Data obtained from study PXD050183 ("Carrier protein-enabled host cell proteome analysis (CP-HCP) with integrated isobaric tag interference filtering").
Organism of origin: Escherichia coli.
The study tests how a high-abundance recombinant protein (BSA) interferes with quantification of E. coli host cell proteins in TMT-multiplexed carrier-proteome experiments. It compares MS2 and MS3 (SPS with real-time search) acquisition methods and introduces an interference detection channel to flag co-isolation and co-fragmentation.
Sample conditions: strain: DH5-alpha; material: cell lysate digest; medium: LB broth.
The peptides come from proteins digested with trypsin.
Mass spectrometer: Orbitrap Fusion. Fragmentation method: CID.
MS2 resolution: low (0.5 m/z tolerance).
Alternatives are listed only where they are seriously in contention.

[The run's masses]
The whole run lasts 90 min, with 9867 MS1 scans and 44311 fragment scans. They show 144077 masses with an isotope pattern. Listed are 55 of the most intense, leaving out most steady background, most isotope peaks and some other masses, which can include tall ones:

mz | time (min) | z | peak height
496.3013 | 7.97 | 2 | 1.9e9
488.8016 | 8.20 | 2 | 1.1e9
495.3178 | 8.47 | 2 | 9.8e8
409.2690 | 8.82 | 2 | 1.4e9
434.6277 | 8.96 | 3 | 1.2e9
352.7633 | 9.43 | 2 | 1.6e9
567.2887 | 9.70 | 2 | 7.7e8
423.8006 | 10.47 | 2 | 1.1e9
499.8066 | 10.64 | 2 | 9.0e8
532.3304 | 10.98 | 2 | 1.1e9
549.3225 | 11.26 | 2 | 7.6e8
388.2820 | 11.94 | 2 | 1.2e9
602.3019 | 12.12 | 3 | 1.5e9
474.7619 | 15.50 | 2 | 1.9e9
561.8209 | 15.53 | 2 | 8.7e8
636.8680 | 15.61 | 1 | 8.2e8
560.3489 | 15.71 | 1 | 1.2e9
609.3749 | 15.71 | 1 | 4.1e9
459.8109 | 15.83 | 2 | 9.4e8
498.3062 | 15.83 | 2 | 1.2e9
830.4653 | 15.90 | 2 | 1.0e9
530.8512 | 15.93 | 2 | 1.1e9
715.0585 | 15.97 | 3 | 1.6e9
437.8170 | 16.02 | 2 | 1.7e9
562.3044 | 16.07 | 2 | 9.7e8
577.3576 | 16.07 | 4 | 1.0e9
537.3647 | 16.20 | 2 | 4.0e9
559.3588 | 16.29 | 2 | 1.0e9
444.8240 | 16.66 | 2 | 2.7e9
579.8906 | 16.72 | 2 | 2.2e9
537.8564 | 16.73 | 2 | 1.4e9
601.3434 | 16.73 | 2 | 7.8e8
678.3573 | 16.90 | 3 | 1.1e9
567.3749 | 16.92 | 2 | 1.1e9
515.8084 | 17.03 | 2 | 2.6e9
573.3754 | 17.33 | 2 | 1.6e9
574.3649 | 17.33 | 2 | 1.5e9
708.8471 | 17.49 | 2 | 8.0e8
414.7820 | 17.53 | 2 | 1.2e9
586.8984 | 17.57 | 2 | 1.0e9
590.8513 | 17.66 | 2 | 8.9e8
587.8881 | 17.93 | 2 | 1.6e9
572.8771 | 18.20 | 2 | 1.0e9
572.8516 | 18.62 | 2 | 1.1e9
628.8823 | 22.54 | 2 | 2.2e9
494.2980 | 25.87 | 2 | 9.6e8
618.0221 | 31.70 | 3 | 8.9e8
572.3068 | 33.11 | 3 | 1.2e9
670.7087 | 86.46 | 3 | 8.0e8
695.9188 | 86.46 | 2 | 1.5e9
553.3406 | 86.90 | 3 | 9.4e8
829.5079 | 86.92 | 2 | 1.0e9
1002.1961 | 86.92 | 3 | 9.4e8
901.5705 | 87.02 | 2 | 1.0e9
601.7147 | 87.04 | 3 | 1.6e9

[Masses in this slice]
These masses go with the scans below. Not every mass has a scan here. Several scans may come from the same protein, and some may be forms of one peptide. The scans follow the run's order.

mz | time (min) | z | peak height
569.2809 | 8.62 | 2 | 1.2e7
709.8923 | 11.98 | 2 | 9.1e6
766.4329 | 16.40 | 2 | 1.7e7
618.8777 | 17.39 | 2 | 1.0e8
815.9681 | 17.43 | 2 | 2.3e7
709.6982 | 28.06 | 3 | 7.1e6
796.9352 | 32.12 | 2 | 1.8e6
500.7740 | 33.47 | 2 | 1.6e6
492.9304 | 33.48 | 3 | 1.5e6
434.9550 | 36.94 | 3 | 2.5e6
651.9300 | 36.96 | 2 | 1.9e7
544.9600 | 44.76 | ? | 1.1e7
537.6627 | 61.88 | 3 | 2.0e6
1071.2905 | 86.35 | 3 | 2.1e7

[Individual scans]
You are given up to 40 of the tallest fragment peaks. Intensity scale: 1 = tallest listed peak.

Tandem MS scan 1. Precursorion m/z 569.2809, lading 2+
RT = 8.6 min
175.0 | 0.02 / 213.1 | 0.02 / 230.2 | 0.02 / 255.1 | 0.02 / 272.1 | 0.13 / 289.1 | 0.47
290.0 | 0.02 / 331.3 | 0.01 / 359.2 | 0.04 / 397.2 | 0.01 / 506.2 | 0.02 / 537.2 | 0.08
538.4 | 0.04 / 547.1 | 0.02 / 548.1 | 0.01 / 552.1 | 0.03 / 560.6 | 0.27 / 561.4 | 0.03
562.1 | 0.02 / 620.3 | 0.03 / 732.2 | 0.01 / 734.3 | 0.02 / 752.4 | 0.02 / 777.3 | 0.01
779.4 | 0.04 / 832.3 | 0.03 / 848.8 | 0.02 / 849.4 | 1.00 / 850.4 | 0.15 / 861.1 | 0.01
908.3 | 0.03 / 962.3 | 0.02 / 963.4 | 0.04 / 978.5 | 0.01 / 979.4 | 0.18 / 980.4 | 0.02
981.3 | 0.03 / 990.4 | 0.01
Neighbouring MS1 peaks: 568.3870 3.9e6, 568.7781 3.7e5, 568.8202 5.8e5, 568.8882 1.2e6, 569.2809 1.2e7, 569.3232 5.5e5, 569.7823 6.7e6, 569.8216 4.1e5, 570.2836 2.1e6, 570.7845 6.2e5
ID: [TMT6plex]-EFNNDNR
Confidence in the match: 99%
Protein: Pyruvate kinase I (pykF, P0AD62)
Assigned peaks:
  272.1 y2-NH3
  289.1 y2
  359.2 b1
  506.2 b2
  620.3 b3
  734.3 b4
  779.4 y6
  832.3 b5-NH3
  849.4 b5
  850.4 b5 isotope
  963.4 b6

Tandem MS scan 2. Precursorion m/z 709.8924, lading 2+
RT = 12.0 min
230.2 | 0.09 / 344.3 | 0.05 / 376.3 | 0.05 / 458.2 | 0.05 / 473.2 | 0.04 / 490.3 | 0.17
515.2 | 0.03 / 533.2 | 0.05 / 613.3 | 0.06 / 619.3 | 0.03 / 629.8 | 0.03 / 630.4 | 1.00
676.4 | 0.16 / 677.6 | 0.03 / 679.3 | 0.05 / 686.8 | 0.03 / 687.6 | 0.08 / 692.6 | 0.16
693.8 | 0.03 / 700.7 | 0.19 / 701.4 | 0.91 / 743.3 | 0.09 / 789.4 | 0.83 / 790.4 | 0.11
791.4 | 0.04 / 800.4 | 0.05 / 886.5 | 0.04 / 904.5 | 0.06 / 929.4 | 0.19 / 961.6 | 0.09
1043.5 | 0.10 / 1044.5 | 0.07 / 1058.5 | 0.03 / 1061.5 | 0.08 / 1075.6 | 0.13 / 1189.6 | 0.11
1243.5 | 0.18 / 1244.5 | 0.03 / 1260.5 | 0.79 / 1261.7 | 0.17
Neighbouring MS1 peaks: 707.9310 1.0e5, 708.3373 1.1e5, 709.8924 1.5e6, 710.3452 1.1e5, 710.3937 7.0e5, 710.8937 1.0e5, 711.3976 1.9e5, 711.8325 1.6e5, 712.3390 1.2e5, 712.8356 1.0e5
ID: [TMT6plex]-NNGDLGENK[TMT6plex]
Confidence in the match: 99%
Protein: Pyruvate kinase I (pykF, P0AD62)
Assigned peaks:
  344.3 b1
  376.3 y1
  458.2 b2
  473.2 y2-NH3
  490.3 y2
  515.2 b3
  613.3 b4-NH3
  619.3 y3
  630.4 b4
  676.4 y4
  700.7 precursor-H2O++
  743.3 b5
  789.4 y5
  790.4 y5 isotope
  800.4 b6
  886.5 y6-H2O
  904.5 y6
  929.4 b7
  961.6 y7
  1043.5 b8
  1044.5 b8 isotope
  1058.5 y8-NH3
  1075.6 y8

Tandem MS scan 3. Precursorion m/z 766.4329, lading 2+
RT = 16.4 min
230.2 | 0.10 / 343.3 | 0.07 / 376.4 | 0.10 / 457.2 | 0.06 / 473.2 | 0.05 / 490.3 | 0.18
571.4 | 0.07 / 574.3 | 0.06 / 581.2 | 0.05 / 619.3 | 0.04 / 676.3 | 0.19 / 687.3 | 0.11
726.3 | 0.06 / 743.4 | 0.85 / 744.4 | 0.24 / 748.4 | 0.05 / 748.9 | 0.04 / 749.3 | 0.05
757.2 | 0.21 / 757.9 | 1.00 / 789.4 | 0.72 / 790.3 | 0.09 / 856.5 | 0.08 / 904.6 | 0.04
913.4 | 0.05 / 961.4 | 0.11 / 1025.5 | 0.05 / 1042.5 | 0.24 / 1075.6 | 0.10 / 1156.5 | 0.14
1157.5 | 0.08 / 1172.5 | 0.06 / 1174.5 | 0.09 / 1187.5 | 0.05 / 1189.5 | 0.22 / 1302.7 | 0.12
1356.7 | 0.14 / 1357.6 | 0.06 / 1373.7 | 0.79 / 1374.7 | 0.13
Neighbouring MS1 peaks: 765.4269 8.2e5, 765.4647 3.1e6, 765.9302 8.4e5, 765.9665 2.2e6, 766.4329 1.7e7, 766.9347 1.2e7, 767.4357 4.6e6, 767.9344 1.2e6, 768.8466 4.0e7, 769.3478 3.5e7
Against scan 2, this peptide measures about 113.08 Da heavier. The peaks in common include scan 2's y1, y2, y3, y4, y5, y6, y7 and y8. Shifted by that mass: scan 2's b1 to 457.2 (b2 here), b2 to 571.4 (b3 here), b4 to 743.4 (b5 here), b5 to 856.5 (b6 here), b6 to 913.4 (b7 here).
ID: [TMT6plex]-LNNGDLGENK[TMT6plex]
Confidence in the match: 99%
Protein: Pyruvate kinase I (pykF, P0AD62)
Assigned peaks:
  343.3 b1
  376.4 y1
  457.2 b2
  473.2 y2-NH3
  490.3 y2
  571.4 b3
  619.3 y3
  676.3 y4
  726.3 b5-NH3
  743.4 b5
  744.4 b5 isotope
  757.9 precursor-H2O++
  789.4 y5
  790.3 y5 isotope
  856.5 b6
  904.6 y6
  913.4 b7
  961.4 y7
  1025.5 b8-NH3
  1042.5 b8
  1075.6 y8
  1156.5 b9
  1157.5 b9 isotope
  1172.5 y9-NH3
  1189.5 y9

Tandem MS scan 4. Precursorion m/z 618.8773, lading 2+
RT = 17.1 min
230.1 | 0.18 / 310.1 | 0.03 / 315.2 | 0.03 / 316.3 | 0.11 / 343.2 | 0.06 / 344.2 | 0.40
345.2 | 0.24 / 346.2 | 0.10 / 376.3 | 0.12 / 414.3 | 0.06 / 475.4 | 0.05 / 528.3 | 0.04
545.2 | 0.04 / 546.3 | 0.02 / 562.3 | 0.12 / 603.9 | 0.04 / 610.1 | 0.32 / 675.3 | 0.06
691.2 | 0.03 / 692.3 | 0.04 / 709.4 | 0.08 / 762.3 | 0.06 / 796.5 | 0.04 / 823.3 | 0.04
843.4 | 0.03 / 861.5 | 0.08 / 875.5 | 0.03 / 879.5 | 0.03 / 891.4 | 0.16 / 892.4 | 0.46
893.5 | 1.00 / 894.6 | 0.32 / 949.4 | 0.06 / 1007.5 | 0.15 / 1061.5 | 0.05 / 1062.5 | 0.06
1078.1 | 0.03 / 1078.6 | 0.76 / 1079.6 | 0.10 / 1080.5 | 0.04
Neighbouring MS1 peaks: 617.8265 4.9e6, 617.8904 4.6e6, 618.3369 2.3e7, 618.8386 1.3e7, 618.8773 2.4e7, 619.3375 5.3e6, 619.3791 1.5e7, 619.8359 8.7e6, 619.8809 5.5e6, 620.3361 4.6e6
ID: [TMT6plex]-NPSFSVK[TMT6plex]
Confidence in the match: 99%
Protein: Cysteine synthase A (cysK, P0ABK6)
Assigned peaks:
  316.3 a1
  344.2 b1
  376.3 y1
  475.4 y2
  528.3 b3
  562.3 y3
  610.1 precursor-H2O++
  675.3 b4
  692.3 y4-NH3
  709.4 y4
  762.3 b5
  796.5 y5
  843.4 b6-H2O
  861.5 b6
  875.5 y6-H2O
  893.5 y6
  894.6 y6 isotope

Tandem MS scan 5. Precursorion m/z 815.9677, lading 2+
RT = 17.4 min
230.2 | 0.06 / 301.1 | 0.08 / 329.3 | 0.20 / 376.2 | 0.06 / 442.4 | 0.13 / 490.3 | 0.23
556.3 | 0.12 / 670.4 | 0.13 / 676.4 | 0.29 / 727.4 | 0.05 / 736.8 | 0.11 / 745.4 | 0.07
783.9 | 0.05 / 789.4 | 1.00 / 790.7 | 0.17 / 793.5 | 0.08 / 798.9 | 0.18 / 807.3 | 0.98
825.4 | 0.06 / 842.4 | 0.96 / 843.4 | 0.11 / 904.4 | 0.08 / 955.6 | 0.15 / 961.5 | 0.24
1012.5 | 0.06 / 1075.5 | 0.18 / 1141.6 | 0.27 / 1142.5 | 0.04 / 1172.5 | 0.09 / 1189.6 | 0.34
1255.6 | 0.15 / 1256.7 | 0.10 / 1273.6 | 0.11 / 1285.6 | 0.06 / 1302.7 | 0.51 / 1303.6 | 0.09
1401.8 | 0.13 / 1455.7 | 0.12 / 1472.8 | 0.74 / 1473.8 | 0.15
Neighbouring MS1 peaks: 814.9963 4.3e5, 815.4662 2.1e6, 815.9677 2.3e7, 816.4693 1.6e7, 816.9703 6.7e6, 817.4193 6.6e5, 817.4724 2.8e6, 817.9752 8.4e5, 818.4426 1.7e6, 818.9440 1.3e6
Relative to scan 3, the neutral mass is about 99.07 Da heavier. Shared peaks include scan 3's y1, y2, y4, y5, y6, y7, y8 and y9. Shifted by that mass: scan 3's b1 to 442.4 (b2 here), b2 to 556.3 (b3 here), b3 to 670.4 (b4 here), b5 to 842.4 (b6 here), b6 to 955.6 (b7 here).
ID: [TMT6plex]-VLNNGDLGENK[TMT6plex]
Confidence in the match: 99%
Protein: Pyruvate kinase I (pykF, P0AD62)
Assigned peaks:
  301.1 a1
  329.3 b1
  376.2 y1
  442.4 b2
  490.3 y2
  556.3 b3
  670.4 b4
  676.4 y4
  727.4 b5
  789.4 y5
  807.3 precursor-H2O++
  825.4 b6-NH3
  842.4 b6
  843.4 b6 isotope
  904.4 y6
  955.6 b7
  961.5 y7
  1012.5 b8
  1075.5 y8
  1141.6 b9
  1142.5 b9 isotope
  1172.5 y9-NH3
  1189.6 y9
  1255.6 b10
  1256.7 b10 isotope
  1285.6 y10-NH3
  1302.7 y10
  1303.6 y10 isotope

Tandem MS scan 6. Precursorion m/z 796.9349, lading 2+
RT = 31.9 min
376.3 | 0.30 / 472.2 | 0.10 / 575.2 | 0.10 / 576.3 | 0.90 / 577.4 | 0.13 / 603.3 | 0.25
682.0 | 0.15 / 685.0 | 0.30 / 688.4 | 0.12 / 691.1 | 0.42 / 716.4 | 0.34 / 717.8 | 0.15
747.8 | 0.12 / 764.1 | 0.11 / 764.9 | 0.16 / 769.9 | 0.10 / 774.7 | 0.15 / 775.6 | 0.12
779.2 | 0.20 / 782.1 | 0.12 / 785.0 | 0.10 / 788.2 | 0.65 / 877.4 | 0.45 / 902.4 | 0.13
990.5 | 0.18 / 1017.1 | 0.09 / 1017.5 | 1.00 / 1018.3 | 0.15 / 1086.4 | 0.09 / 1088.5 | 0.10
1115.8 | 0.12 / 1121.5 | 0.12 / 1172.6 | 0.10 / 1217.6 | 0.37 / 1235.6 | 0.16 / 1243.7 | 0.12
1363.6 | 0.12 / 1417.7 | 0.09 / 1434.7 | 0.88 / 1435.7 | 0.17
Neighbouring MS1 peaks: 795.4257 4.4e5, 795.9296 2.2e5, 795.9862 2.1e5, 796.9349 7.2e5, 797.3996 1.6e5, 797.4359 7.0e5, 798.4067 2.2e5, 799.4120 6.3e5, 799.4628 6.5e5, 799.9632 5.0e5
ID: [TMT6plex]-GANMIWDAEK[TMT6plex]
Confidence in the match: 99%
Protein: Cysteine synthase A (cysK, P0ABK6)
Assigned peaks:
  376.3 y1
  472.2 b3
  575.2 a4
  576.3 y3
  577.4 y3 isotope
  603.3 b4
  688.4 a5
  716.4 b5
  788.2 precursor-H2O++
  877.4 y5
  902.4 b6
  990.5 y6
  1017.5 b7
  1018.3 b7 isotope
  1088.5 b8
  1121.5 y7
  1217.6 b9
  1235.6 y8

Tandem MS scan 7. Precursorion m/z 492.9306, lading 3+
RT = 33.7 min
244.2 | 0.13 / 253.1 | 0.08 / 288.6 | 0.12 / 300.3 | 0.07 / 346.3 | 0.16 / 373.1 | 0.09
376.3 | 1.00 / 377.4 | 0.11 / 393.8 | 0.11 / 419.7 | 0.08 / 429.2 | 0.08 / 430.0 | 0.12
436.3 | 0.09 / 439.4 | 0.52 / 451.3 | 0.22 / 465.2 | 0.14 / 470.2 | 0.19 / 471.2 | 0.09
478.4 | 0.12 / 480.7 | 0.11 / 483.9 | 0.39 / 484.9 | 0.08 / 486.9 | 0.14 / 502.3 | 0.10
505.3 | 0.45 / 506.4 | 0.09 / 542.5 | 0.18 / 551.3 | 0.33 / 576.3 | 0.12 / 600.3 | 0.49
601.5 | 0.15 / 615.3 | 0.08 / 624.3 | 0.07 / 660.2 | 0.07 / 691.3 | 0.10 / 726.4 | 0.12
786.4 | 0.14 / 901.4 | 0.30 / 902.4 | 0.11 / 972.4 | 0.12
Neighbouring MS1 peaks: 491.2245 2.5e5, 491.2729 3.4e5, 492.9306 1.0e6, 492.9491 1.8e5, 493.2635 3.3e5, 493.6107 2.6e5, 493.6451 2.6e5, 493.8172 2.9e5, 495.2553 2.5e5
Compared with scan 6, this peptide measures about 116.09 Da lighter. Recurring here: that scan's y1 and y3. Moved by the same mass: that scan's b5 to 600.3 (b6 here), b6 to 786.4 (b7 here), b7 to 901.4 (b8 here), b8 to 972.4 (b9 here).
ID: IGANMIWDAEK[TMT6plex]
Confidence in the match: 99%
Protein: Cysteine synthase A (cysK, P0ABK6)
Assigned peaks:
  244.2 b5++
  253.1 y2++
  288.6 y3++
  346.3 y4++
  376.3 y1
  377.4 y1 isotope
  393.8 b7++
  439.4 y5++
  451.3 b8++
  470.2 b5-NH3
  505.3 y2
  506.4 y2 isotope
  542.5 b10-H2O++
  551.3 b10++
  576.3 y3
  600.3 b6
  601.5 b6 isotope
  691.3 y4
  786.4 b7
  901.4 b8
  902.4 b8 isotope
  972.4 b9

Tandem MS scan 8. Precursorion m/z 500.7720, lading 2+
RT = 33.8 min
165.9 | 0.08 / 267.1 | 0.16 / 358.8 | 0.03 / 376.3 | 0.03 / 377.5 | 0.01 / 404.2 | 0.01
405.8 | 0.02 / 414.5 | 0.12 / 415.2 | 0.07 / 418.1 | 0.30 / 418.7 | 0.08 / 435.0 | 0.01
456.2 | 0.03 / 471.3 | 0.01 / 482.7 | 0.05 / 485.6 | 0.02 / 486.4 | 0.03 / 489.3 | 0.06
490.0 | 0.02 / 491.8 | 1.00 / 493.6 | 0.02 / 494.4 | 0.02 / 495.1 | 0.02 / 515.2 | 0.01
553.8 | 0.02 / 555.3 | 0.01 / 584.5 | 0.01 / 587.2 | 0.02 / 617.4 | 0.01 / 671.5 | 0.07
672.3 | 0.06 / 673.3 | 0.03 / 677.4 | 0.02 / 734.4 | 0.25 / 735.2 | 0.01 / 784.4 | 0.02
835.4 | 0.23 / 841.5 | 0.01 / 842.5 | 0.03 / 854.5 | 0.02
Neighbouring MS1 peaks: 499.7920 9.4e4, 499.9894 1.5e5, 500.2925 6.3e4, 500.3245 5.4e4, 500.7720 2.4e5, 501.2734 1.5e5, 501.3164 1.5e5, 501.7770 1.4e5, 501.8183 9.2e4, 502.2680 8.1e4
ID: [TMT6plex]-AGQTFTF
Confidence in the match: 90%
Protein: Pyruvate kinase I (pykF, P0AD62)
Assigned peaks:
  165.9 y1
  267.1 y2
  486.4 b3
  491.8 precursor-H2O++
  587.2 b4
  734.4 b5
  735.2 b5 isotope
  835.4 b6

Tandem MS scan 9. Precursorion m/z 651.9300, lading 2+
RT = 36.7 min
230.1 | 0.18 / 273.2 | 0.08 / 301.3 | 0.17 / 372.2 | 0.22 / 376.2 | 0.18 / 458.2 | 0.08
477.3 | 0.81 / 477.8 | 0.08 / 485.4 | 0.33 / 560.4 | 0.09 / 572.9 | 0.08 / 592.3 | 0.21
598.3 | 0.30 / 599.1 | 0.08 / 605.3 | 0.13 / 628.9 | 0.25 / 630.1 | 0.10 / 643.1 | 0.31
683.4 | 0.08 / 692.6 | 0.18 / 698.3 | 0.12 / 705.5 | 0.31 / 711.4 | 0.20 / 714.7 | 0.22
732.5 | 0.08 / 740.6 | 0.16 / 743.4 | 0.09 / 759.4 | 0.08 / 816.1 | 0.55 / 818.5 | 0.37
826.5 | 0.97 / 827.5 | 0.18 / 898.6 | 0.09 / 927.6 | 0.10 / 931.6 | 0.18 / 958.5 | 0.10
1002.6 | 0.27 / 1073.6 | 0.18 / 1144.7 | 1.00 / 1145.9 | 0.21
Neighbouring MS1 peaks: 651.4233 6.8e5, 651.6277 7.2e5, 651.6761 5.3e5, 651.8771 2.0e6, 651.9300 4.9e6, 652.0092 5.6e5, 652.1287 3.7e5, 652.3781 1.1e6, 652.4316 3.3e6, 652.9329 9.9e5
ID: [TMT6plex]-AAILLDTK[TMT6plex]
Confidence in the match: 99%
Protein: Pyruvate kinase I (pykF, P0AD62)
Assigned peaks:
  273.2 a1
  301.3 b1
  372.2 b2
  376.2 y1
  477.3 y2
  485.4 b3
  592.3 y3
  598.3 b4
  643.1 precursor-H2O++
  705.5 y4
  711.4 b5
  818.5 y5
  826.5 b6
  827.5 b6 isotope
  927.6 b7
  931.6 y6
  1002.6 y7

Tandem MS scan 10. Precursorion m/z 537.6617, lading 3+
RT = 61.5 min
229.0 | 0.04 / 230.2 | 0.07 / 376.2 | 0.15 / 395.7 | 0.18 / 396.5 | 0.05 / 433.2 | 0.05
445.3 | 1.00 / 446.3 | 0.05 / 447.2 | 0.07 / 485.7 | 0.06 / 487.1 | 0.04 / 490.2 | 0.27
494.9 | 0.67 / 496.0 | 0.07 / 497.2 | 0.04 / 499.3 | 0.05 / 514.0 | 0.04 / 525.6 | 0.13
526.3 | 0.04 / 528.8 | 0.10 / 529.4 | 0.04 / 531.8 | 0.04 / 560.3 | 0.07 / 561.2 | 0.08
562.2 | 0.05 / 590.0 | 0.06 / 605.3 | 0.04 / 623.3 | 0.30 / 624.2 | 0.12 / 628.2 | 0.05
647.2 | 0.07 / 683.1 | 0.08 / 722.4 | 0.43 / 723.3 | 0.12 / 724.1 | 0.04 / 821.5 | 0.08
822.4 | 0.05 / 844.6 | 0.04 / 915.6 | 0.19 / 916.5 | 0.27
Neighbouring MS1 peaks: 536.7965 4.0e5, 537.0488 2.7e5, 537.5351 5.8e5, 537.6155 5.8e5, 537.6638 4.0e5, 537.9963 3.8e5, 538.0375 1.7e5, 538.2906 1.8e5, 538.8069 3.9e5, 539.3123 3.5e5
ID: LDAPLIVVATQGGK[TMT6plex]
Confidence in the match: 99%
Protein: Pyruvate kinase I (pykF, P0AD62)
Assigned peaks:
  229.0 b2
  376.2 y1
  395.7 y6++
  433.2 y2
  445.3 y7++
  485.7 y8-H2O++
  490.2 y3
  494.9 y8++
  590.0 b12++
  605.3 b6-H2O
  623.3 b6
  624.2 b6 isotope
  683.1 y12-H2O++
  722.4 b7
  723.3 b7 isotope
  821.5 b8
  822.4 b8 isotope

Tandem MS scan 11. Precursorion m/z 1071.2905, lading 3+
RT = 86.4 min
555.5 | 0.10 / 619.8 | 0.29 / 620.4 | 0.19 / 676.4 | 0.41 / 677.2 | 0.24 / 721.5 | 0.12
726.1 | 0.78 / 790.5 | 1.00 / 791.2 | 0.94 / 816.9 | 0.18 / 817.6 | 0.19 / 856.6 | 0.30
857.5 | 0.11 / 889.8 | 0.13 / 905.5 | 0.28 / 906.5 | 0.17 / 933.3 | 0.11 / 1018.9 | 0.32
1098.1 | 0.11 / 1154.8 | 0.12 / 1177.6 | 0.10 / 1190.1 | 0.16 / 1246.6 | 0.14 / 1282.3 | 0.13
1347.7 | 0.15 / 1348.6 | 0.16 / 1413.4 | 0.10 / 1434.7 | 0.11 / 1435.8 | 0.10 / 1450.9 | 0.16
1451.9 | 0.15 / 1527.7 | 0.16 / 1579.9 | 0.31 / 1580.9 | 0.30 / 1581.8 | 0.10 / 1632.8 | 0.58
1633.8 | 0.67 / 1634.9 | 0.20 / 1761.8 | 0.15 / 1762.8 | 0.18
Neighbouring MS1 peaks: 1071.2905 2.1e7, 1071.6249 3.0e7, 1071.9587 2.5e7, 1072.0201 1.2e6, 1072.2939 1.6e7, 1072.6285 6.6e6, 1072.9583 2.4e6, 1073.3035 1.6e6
ID: [TMT6plex]-GVLK[TMT6plex]PGVELVEPTSGNTGIALAYVAAAR
Confidence in the match: 90%
Protein: Cysteine synthase A (cysK, P0ABK6)
Assigned peaks:
  555.5 b7++
  619.8 b8++
  676.4 b9++
  721.5 y7
  726.1 b10++
  790.5 b11++
  816.9 y17++
  856.6 b4
  857.5 b4 isotope
  889.8 b13++
  905.5 y9
  906.5 y9 isotope
  933.3 b14++
  1018.9 b16++
  1098.1 b18++
  1190.1 b20++
  1246.6 b21++
  1347.7 y14
  1434.7 y15
  1435.8 y15 isotope
  1450.9 b10
  1451.9 b10 isotope
  1579.9 b11
  1580.9 b11 isotope
  1632.8 y17
  1633.8 y17 isotope
  1761.8 y18
  1762.8 y18 isotope

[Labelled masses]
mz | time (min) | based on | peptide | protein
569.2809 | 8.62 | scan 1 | [TMT6plex]-EFNNDNR | pykF
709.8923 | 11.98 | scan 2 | [TMT6plex]-NNGDLGENK[TMT6plex] | pykF
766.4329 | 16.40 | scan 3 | [TMT6plex]-LNNGDLGENK[TMT6plex] | pykF
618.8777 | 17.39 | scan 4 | [TMT6plex]-NPSFSVK[TMT6plex] | cysK
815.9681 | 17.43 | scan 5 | [TMT6plex]-VLNNGDLGENK[TMT6plex] | pykF
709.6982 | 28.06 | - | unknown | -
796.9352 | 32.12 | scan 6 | [TMT6plex]-GANMIWDAEK[TMT6plex] | cysK
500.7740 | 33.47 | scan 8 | [TMT6plex]-AGQTFTF | pykF
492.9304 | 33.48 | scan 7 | IGANMIWDAEK[TMT6plex] | cysK
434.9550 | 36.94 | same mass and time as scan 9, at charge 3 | [TMT6plex]-AAILLDTK[TMT6plex] | pykF
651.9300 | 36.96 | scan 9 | [TMT6plex]-AAILLDTK[TMT6plex] | pykF
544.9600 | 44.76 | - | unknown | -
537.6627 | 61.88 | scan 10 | LDAPLIVVATQGGK[TMT6plex] | pykF
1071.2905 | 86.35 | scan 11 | [TMT6plex]-GVLK[TMT6plex]PGVELVEPTSGNTGIALAYVAAAR | cysK

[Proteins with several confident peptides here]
- Scans 1, 2, 3, 5, 8, 9 and 10: 7 peptides of Pyruvate kinase I (pykF, P0AD62). These scans cover residues 61-68, 87-93, 146-156, 344-350 and 369-382 of its 470 residues.
- Scans 4, 6, 7 and 11: 4 peptides of Cysteine synthase A (cysK, P0ABK6). These scans cover residues 36-42, 45-55 and 57-84 of its 323 residues.